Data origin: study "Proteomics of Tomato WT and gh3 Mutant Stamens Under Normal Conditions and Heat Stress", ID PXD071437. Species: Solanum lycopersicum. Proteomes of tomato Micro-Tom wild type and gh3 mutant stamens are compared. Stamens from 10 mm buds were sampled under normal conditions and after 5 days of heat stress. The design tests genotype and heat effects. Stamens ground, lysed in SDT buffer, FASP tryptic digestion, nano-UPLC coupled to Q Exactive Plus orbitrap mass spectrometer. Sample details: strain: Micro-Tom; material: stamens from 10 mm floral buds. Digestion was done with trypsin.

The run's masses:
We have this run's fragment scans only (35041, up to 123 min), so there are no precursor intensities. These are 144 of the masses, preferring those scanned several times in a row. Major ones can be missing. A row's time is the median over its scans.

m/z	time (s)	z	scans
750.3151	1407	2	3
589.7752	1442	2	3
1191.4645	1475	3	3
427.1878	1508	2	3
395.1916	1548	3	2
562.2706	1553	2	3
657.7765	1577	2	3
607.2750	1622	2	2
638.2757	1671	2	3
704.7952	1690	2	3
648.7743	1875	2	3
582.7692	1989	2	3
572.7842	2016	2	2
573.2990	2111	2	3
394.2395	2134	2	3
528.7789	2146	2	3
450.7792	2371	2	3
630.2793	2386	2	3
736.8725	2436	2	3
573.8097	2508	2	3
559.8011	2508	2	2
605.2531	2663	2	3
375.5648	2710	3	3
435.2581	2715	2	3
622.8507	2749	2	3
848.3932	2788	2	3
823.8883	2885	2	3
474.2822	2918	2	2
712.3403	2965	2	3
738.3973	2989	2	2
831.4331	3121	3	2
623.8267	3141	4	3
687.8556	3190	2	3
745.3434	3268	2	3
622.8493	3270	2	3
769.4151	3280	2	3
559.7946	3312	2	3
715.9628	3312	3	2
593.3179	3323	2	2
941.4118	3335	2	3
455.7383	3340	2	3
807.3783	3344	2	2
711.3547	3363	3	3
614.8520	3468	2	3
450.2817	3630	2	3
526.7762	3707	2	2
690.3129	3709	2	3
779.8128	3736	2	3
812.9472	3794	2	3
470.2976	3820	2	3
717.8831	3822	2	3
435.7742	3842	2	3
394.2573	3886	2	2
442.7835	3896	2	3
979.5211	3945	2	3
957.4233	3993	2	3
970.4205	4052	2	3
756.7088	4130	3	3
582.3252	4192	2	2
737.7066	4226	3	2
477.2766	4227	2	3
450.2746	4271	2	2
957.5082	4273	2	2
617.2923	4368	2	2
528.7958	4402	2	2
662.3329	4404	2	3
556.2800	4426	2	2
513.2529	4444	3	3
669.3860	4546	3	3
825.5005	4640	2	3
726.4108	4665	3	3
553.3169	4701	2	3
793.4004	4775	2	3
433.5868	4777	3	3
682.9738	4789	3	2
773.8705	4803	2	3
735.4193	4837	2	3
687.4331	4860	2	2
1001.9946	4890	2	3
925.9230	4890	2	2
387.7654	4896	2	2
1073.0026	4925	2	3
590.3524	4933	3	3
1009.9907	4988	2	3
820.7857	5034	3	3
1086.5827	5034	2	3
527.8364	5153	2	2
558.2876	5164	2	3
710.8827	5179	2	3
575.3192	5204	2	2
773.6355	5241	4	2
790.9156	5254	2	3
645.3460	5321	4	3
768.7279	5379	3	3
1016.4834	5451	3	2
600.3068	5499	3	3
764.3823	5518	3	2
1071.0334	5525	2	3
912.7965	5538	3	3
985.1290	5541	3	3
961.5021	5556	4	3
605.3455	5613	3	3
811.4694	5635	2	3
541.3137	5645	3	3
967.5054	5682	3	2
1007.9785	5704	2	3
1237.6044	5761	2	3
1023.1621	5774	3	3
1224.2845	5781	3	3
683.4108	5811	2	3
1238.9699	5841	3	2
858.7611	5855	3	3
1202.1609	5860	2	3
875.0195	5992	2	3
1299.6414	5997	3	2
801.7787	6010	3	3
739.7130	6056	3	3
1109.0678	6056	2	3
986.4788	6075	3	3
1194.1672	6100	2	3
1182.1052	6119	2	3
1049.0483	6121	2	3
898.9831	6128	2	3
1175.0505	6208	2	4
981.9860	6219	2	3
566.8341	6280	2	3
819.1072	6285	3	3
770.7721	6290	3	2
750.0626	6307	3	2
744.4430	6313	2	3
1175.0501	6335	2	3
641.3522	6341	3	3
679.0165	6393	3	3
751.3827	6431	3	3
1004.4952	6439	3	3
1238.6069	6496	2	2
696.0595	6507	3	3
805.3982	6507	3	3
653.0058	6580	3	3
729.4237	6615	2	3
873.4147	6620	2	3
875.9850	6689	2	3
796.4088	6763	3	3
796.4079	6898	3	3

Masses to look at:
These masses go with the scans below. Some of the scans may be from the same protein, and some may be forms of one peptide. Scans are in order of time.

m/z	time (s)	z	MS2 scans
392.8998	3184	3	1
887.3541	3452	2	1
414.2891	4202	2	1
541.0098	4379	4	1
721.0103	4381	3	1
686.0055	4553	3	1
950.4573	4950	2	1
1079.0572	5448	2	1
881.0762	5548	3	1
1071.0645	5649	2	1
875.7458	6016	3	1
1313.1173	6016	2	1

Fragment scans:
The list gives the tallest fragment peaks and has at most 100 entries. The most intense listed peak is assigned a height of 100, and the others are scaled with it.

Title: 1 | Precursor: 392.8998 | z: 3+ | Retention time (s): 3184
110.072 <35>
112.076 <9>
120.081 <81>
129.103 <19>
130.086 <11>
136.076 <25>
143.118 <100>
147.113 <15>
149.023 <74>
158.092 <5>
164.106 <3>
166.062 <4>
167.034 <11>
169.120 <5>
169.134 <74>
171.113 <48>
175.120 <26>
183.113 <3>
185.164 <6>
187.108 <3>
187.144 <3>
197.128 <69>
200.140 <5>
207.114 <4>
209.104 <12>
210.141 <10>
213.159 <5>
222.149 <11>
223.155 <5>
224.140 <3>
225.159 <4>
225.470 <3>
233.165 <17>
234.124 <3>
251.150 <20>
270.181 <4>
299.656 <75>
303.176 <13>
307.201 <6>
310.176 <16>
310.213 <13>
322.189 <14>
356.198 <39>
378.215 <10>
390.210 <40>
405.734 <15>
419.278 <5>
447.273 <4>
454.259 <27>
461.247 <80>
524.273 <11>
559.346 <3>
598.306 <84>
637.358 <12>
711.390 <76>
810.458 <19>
Candidate: GLVPVLHAGSAR
Certainty: confident
Protein: Pyruvate kinase (LOC101265671, A0A3Q7EDU1)
What each peak is:
m/z 110.072: imm(H)
m/z 143.118: a2
m/z 158.092: y1-NH3
m/z 169.134: internal VP-CO
m/z 171.113: b2
m/z 175.120: y1
m/z 185.164: internal LV-CO
m/z 197.128: internal VP
m/z 209.104: internal HA
m/z 213.159: internal LV
m/z 223.155: internal LH-CO
m/z 251.150: internal LH
m/z 270.181: b3
m/z 299.656: y6^2
m/z 303.176: y9^3
m/z 310.213: internal LVP
m/z 322.189: internal LHA
m/z 356.198: y7^2
m/z 390.210: y4
m/z 405.734: y8^2
m/z 447.273: internal PVLH
m/z 454.259: y9^2
m/z 461.247: y5
m/z 598.306: y6
m/z 711.390: y7
m/z 810.458: y8

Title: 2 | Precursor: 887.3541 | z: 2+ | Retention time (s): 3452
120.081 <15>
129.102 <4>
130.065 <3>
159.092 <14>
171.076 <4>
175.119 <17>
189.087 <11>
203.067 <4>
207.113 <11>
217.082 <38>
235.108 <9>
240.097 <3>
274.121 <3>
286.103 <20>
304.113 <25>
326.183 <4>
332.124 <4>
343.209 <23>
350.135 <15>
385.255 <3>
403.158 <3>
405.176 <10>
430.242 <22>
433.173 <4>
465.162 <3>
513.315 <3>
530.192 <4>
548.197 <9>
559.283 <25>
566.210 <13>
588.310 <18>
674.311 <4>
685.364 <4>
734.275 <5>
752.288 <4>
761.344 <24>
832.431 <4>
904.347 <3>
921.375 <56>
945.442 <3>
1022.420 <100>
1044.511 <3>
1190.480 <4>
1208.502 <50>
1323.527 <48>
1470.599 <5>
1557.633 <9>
Candidate: TDSFDWTC[+57.0215]SDESPAR
Certainty: confident
Protein: Pyruvate kinase (LOC101265671, A0A3Q7EDU1)
What each peak is:
m/z 120.081: imm(F)
m/z 159.092: imm(W)
m/z 175.119: y1
m/z 189.087: a2
m/z 203.067: internal DS
m/z 207.113: internal SF-CO
m/z 217.082: b2
m/z 235.108: internal SF
m/z 286.103: b3-H2O
m/z 304.113: b3
m/z 326.183: y3-NH3
m/z 332.124: internal DSF-H2O
m/z 343.209: y3
m/z 350.135: internal DSF
m/z 403.158: internal DWT
m/z 430.242: y4
m/z 433.173: b4-H2O
m/z 465.162: internal DSFD
m/z 548.197: b5-H2O
m/z 559.283: y5
m/z 566.210: b5
m/z 674.311: y6
m/z 734.275: b6-H2O
m/z 752.288: b6
m/z 761.344: y7
m/z 904.347: y8-NH3
m/z 921.375: y8
m/z 1022.420: y9
m/z 1190.480: y10-H2O
m/z 1208.502: y10
m/z 1323.527: y11
m/z 1470.599: y12
m/z 1557.633: y13

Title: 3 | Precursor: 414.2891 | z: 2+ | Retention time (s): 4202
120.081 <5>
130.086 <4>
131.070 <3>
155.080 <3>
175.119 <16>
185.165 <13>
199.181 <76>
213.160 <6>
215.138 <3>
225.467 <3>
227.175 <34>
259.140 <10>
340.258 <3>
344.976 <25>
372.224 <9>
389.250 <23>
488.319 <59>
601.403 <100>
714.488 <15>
Candidate: LLIVLTR
Certainty: possible
Not ruled out: LILVLTR - possible
Protein: Pyruvate kinase (LOC101265671, A0A3Q7EDU1)
What each peak is under the best match:
m/z 175.119: y1
m/z 185.165: internal IV-CO
m/z 199.181: a2
m/z 213.160: internal IV
m/z 215.138: internal LT
m/z 227.175: b2
m/z 259.140: y2-NH3
m/z 340.258: b3
m/z 372.224: y3-NH3
m/z 389.250: y3
m/z 488.319: y4
m/z 601.403: y5
m/z 714.488: y6

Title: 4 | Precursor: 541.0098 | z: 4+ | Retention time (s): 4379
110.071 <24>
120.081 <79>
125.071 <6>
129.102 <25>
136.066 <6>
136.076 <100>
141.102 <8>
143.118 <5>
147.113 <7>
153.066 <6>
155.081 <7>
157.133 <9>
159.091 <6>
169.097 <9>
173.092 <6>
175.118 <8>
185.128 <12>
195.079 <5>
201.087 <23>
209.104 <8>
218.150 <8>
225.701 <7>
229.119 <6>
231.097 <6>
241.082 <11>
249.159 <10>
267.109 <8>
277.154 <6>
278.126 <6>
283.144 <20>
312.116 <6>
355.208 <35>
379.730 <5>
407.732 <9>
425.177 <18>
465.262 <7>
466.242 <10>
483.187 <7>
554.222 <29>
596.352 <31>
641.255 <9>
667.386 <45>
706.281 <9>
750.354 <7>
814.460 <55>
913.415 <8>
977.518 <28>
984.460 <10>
Candidate: ASHEESTEEALYFALQHAK
Certainty: confident
Protein: Pyruvate kinase (LOC101265671, A0A3Q7EDU1)
What each peak is:
m/z 110.071: imm(H)
m/z 120.081: imm(F)
m/z 129.102: y1-H2O
m/z 136.076: imm(Y)
m/z 147.113: y1
m/z 157.133: internal AL-CO
m/z 173.092: internal EA-CO
m/z 185.128: internal AL
m/z 201.087: internal EA
m/z 209.104: internal HA
m/z 218.150: y2
m/z 231.097: internal TE
m/z 249.159: internal LY-CO
m/z 267.109: internal HE
m/z 277.154: internal LY
m/z 278.126: b3-H2O
m/z 355.208: y3
m/z 407.732: y7^2
m/z 425.177: b4
m/z 466.242: y4-NH3
m/z 483.187: internal SHEE
m/z 554.222: b5
m/z 596.352: y5
m/z 641.255: b6
m/z 667.386: y6
m/z 814.460: y7
m/z 977.518: y8

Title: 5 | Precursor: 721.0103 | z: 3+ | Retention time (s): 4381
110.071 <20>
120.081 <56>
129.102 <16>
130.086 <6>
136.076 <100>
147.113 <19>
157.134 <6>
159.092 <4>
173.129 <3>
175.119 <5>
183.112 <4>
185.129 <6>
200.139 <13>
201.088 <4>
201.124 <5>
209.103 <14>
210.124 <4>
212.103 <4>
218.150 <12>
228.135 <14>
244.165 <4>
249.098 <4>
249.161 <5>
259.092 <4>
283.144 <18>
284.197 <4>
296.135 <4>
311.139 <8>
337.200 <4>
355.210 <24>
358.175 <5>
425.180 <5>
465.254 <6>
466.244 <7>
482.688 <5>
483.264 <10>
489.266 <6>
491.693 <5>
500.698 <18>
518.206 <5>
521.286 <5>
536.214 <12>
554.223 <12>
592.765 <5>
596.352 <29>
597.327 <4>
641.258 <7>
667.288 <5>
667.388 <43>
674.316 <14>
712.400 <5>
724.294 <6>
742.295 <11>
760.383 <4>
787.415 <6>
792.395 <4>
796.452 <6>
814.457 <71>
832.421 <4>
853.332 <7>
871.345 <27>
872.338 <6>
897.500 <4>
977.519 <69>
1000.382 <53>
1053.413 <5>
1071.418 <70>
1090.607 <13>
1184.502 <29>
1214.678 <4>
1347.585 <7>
The same neutral mass as scan 4, at another charge and at about the same time. Shared peaks include that scan's b6, y1, y2, y3, y5, y6, y7 and y8.
Candidate: ASHEESTEEALYFALQHAK
Certainty: confident
Protein: Pyruvate kinase (LOC101265671, A0A3Q7EDU1)
What each peak is:
m/z 110.071: imm(H)
m/z 120.081: imm(F)
m/z 129.102: y1-H2O
m/z 130.086: y1-NH3
m/z 136.076: imm(Y)
m/z 147.113: y1
m/z 157.134: internal AL-CO
m/z 185.129: internal AL
m/z 200.139: y2-H2O
m/z 201.088: internal EA
m/z 201.124: y2-NH3
m/z 209.103: internal HA
m/z 218.150: y2
m/z 259.092: internal EE
m/z 283.144: internal YF-CO
m/z 296.135: b3
m/z 311.139: internal YF
m/z 337.200: y3-H2O
m/z 355.210: y3
m/z 425.180: b4
m/z 465.254: y4-H2O
m/z 466.244: y4-NH3
m/z 483.264: y4
m/z 489.266: y8^2
m/z 491.693: b9-H2O^2
m/z 500.698: b9^2
m/z 536.214: b10^2
m/z 554.223: b5
m/z 592.765: b11^2
m/z 596.352: y5
m/z 641.258: b6
m/z 667.388: y6
m/z 724.294: b7-H2O
m/z 742.295: b7
m/z 814.457: y7
m/z 853.332: b8-H2O
m/z 871.345: b8
m/z 977.519: y8
m/z 1000.382: b9
m/z 1053.413: b10-H2O
m/z 1071.418: b10
m/z 1090.607: y9
m/z 1184.502: b11
m/z 1347.585: b12

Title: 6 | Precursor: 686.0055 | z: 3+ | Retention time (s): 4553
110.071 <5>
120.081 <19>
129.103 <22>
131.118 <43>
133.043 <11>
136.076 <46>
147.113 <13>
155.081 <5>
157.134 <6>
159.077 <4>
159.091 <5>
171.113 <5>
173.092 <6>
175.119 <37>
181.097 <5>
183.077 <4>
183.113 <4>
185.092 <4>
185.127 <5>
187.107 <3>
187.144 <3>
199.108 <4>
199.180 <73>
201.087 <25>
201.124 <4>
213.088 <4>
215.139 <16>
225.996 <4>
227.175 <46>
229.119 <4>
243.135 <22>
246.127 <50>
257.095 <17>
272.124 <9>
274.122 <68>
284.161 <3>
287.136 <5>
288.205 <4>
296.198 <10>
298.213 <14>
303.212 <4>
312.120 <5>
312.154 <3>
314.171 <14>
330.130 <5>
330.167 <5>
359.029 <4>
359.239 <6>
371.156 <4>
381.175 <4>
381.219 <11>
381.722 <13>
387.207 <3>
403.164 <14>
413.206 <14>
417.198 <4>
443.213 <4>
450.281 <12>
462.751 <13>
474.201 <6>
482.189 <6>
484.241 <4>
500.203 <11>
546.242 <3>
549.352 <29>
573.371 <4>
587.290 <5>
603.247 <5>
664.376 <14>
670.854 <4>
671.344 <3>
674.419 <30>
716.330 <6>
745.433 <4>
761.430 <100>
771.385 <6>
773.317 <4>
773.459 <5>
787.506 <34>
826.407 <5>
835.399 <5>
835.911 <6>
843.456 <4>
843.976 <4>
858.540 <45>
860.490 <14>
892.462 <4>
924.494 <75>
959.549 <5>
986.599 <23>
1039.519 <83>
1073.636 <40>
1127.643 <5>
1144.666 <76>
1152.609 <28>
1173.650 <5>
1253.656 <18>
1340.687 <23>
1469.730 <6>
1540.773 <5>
Candidate: IC[+57.0215]IEAESTIDYPDVFKR
Certainty: confident
Protein: Pyruvate kinase (LOC101265671, A0A3Q7EDU1)
What each peak is:
m/z 120.081: imm(F)
m/z 133.043: imm(C(cam))
m/z 136.076: imm(Y)
m/z 173.092: internal EA-CO
m/z 175.119: y1
m/z 183.077: internal EA-H2O
m/z 185.092: internal PD-CO
m/z 187.144: internal TI-CO
m/z 201.087: internal EA
m/z 201.124: internal ID-CO
m/z 213.088: internal PD
m/z 215.139: internal TI
m/z 229.119: internal ID
m/z 243.135: internal IE
m/z 246.127: a2
m/z 274.122: b2
m/z 303.212: y2
m/z 312.120: internal EAE-H2O
m/z 312.154: internal PDV
m/z 314.171: internal IEA
m/z 330.130: internal EAE
m/z 330.167: internal TID
m/z 381.219: y6^2
m/z 387.207: b3
m/z 403.164: internal C[+57.0215]IE
m/z 417.198: internal STID
m/z 443.213: internal IEAE
m/z 450.281: y3
m/z 462.751: y7^2
m/z 474.201: internal C[+57.0215]IEA
m/z 549.352: y4
m/z 587.290: b5
m/z 664.376: y5
m/z 670.854: y11^2
m/z 716.330: b6
m/z 761.430: y6
m/z 826.407: y14-H2O^2
m/z 835.399: y14^2
m/z 924.494: y7
m/z 1039.519: y8
m/z 1152.609: y9
m/z 1253.656: y10
m/z 1340.687: y11
m/z 1469.730: y12
m/z 1540.773: y13

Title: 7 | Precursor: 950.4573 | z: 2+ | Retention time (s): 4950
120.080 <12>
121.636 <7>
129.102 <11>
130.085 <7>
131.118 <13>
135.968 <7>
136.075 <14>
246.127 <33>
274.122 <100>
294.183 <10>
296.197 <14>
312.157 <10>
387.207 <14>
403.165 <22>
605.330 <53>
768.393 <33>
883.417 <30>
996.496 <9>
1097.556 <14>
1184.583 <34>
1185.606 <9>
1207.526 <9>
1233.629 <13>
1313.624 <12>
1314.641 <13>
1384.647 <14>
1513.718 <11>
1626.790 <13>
Relative to scan 6, the neutral mass is about 156.09 Da lighter. Recurring here: scan 6's b2 and b3. Moved by the same mass: that scan's y3 to 294.183 (y2 here), y6 to 605.330 (y5 here), y7 to 768.393 (y6 here), y8 to 883.417 (y7 here), y9 to 996.496 (y8 here).
Candidate: IC[+57.0215]IEAESTIDYPDVFK
Certainty: confident
Protein: Pyruvate kinase (LOC101265671, A0A3Q7EDU1)
What each peak is:
m/z 120.080: imm(F)
m/z 129.102: y1-H2O
m/z 130.085: y1-NH3
m/z 136.075: imm(Y)
m/z 246.127: a2
m/z 274.122: b2
m/z 294.183: y2
m/z 312.157: internal PDV
m/z 387.207: b3
m/z 403.165: internal C[+57.0215]IE
m/z 605.330: y5
m/z 768.393: y6
m/z 883.417: y7
m/z 996.496: y8
m/z 1097.556: y9
m/z 1184.583: y10
m/z 1313.624: y11
m/z 1384.647: y12
m/z 1513.718: y13
m/z 1626.790: y14

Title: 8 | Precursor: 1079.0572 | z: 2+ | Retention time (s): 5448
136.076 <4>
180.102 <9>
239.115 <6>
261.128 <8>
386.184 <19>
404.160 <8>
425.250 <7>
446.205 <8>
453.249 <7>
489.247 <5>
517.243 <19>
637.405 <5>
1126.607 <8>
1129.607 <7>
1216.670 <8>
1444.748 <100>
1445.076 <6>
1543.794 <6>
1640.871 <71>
Candidate: IM[+15.9949]ANAPVPMSPLESLASSAVR
Certainty: probable
Protein: Pyruvate kinase (LOC101265671, A0A3Q7EDU1)
What each peak is:
m/z 261.128: b2
m/z 404.160: internal M[+15.9949]ANA
m/z 446.205: b4
m/z 453.249: b5-CH4SO
m/z 489.247: a5
m/z 517.243: b5
m/z 1129.607: y11
m/z 1216.670: y12
m/z 1444.748: y14
m/z 1543.794: y15
m/z 1640.871: y16

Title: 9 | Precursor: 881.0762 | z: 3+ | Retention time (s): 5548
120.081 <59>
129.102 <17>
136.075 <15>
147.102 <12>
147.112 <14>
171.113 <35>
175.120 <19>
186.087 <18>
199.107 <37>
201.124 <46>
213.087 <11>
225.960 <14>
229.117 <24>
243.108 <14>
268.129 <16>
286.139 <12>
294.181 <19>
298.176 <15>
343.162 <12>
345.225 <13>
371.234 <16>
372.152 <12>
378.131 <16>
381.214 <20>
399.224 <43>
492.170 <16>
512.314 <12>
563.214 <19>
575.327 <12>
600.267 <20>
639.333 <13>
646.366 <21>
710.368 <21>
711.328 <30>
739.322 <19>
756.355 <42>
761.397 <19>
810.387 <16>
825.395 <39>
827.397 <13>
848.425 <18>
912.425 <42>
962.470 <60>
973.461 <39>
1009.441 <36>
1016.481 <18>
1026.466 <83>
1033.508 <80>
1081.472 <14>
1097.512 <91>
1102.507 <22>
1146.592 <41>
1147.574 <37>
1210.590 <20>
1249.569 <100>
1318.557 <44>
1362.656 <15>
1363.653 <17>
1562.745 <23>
Candidate: VENQEGVANFDDILANSDAFM[+15.9949]VAR
Certainty: confident
Protein: Pyruvate kinase (LOC101265671, A0A3Q7EDU1)
What each peak is:
m/z 120.081: imm(F)
m/z 171.113: internal VA
m/z 175.120: y1
m/z 186.087: internal AN
m/z 201.124: a2
m/z 229.117: b2
m/z 243.108: internal NQ
m/z 343.162: b3
m/z 345.225: y3
m/z 372.152: internal ENQ
m/z 378.131: internal FDD
m/z 492.170: internal NFDD
m/z 600.267: b5
m/z 639.333: y5
m/z 646.366: y6-CH4SO
m/z 710.368: y6
m/z 739.322: b7-NH3
m/z 756.355: b7
m/z 761.397: y7-CH4SO
m/z 825.395: y7
m/z 827.397: b8
m/z 848.425: y8-CH4SO
m/z 912.425: y8
m/z 962.470: y9-CH4SO
m/z 1009.441: y9-NH3
m/z 1026.466: y9
m/z 1033.508: y10-CH4SO
m/z 1097.512: y10
m/z 1146.592: y11-CH4SO
m/z 1210.590: y11
m/z 1318.557: b12
Apparently also in the isolation window: TPSLIFEYVNSTDFK [z=2] - y1 147.112, b2 199.107, b3 286.139, y2 294.181, b4 399.224, y6 711.328, y8 973.461, y9 1102.507, y10 1249.569, y11 1362.656

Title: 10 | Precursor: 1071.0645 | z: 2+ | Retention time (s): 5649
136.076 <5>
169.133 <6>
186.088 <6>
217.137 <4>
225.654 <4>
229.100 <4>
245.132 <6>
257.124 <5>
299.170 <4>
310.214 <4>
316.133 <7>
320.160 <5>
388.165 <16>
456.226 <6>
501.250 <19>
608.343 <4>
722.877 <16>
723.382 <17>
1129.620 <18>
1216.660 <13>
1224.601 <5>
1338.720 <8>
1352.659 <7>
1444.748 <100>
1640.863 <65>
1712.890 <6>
Relative to scan 8, the neutral mass is about 15.99 Da lighter. Recurring here: that scan's y11, y12, y14 and y16. Moved by the same mass: scan 8's b5 to 501.250.
Candidate: IMANAPVPMSPLESLASSAVR
Certainty: probable
Protein: Pyruvate kinase (LOC101265671, A0A3Q7EDU1)
What each peak is:
m/z 186.088: internal AN
m/z 217.137: a2
m/z 229.100: internal PM
m/z 245.132: b2
m/z 257.124: internal ANA
m/z 316.133: internal PMS
m/z 388.165: internal MANA
m/z 501.250: b5
m/z 722.877: y14^2
m/z 723.382: y14^2+i
m/z 1129.620: y11
m/z 1216.660: y12
m/z 1444.748: y14
m/z 1640.863: y16

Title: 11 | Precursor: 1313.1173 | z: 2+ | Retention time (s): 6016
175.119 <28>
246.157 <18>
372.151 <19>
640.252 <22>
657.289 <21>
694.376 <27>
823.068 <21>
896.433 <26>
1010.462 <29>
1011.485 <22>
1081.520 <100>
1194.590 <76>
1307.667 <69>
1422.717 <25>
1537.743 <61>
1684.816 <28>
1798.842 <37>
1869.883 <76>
Against scan 9, the neutral mass is about 15.99 Da lighter. The peaks in common include scan 9's y1. Moved by the same mass: scan 9's y6 to 694.376, y8 to 896.433, y9 to 1010.462, y10 to 1081.520, y11 to 1194.590.
Candidate: VENQEGVANFDDILANSDAFMVAR
Certainty: confident
Protein: Pyruvate kinase (LOC101265671, A0A3Q7EDU1)
What each peak is:
m/z 175.119: y1
m/z 246.157: y2
m/z 372.151: internal ENQ
m/z 640.252: b6-NH3
m/z 657.289: b6
m/z 694.376: y6
m/z 896.433: y8
m/z 1010.462: y9
m/z 1081.520: y10
m/z 1194.590: y11
m/z 1307.667: y12
m/z 1422.717: y13
m/z 1537.743: y14
m/z 1684.816: y15
m/z 1798.842: y16
m/z 1869.883: y17

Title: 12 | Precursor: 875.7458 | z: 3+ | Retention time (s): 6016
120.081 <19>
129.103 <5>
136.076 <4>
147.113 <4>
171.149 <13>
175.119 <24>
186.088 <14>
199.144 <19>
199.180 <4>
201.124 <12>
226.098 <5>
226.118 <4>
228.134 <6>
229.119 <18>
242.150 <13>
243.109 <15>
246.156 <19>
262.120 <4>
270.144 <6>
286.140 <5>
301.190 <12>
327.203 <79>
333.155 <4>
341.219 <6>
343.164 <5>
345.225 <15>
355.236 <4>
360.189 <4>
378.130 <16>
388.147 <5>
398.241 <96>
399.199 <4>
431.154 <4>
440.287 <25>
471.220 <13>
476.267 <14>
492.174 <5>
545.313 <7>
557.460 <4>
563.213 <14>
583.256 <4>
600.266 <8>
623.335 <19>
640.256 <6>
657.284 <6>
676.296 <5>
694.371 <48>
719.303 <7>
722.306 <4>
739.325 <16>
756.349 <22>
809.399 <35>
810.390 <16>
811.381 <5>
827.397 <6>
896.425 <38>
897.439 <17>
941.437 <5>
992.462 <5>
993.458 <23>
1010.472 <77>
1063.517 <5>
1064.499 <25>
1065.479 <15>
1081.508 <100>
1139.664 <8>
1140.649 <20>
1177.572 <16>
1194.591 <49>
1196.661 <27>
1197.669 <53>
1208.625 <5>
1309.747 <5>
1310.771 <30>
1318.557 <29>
The same neutral mass as scan 11, in a different charge state and at about the same time. Shared peaks include scan 11's b6, y1, y2, y6, y8, y9, y10 and y11.
Candidate: VENQEGVANFDDILANSDAFMVAR
Certainty: confident
Protein: Pyruvate kinase (LOC101265671, A0A3Q7EDU1)
What each peak is:
m/z 120.081: imm(F)
m/z 175.119: y1
m/z 186.088: internal AN
m/z 201.124: a2
m/z 228.134: internal GVA
m/z 229.119: b2
m/z 243.109: internal NQ
m/z 246.156: y2
m/z 262.120: internal NF
m/z 286.140: internal EGV
m/z 333.155: internal ANF
m/z 343.164: b3
m/z 345.225: y3
m/z 378.130: internal FDD
m/z 388.147: internal ANSD
m/z 471.220: b4
m/z 476.267: y4
m/z 492.174: internal NFDD
m/z 600.266: b5
m/z 623.335: y5
m/z 640.256: b6-NH3
m/z 657.284: b6
m/z 694.371: y6
m/z 739.325: b7-NH3
m/z 756.349: b7
m/z 809.399: y7
m/z 827.397: b8
m/z 896.425: y8
m/z 941.437: b9
m/z 992.462: y9-H2O
m/z 993.458: y9-NH3
m/z 1010.472: y9
m/z 1081.508: y10
m/z 1177.572: y11-NH3
m/z 1194.591: y11
m/z 1318.557: b12
Apparently also in the isolation window: VVQIIGPVLDVAFPPGK [z=2] - y1 147.113, b2 199.144, y3 301.190, b3 327.203, y4 398.241, b4 440.287, y5 545.313, y13 1309.747

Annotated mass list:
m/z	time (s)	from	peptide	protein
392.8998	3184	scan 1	GLVPVLHAGSAR	Pyruvate kinase (A0A3Q7EDU1)
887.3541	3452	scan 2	TDSFDWTC[+57.0215]SDESPAR	Pyruvate kinase (A0A3Q7EDU1)
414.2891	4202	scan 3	LLIVLTR (I or L uncertain)	Pyruvate kinase (A0A3Q7EDU1)
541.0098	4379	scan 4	ASHEESTEEALYFALQHAK	Pyruvate kinase (A0A3Q7EDU1)
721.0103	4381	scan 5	ASHEESTEEALYFALQHAK	Pyruvate kinase (A0A3Q7EDU1)
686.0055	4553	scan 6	IC[+57.0215]IEAESTIDYPDVFKR	Pyruvate kinase (A0A3Q7EDU1)
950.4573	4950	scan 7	IC[+57.0215]IEAESTIDYPDVFK	Pyruvate kinase (A0A3Q7EDU1)
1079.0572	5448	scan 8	IM[+15.9949]ANAPVPMSPLESLASSAVR	Pyruvate kinase (A0A3Q7EDU1)
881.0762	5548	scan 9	VENQEGVANFDDILANSDAFM[+15.9949]VAR	Pyruvate kinase (A0A3Q7EDU1)
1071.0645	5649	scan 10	IMANAPVPMSPLESLASSAVR	Pyruvate kinase (A0A3Q7EDU1)
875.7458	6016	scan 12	VENQEGVANFDDILANSDAFMVAR	Pyruvate kinase (A0A3Q7EDU1)
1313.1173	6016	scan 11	VENQEGVANFDDILANSDAFMVAR	Pyruvate kinase (A0A3Q7EDU1)

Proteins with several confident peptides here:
- Scans 1, 2, 3, 4, 5, 6, 7, 8, 9, 10, 11 and 12: 8 peptides of Pyruvate kinase (LOC101265671, A0A3Q7EDU1). These scans cover residues 271-294, 381-418, 427-433, 460-474 and 481-511 of its 540 residues.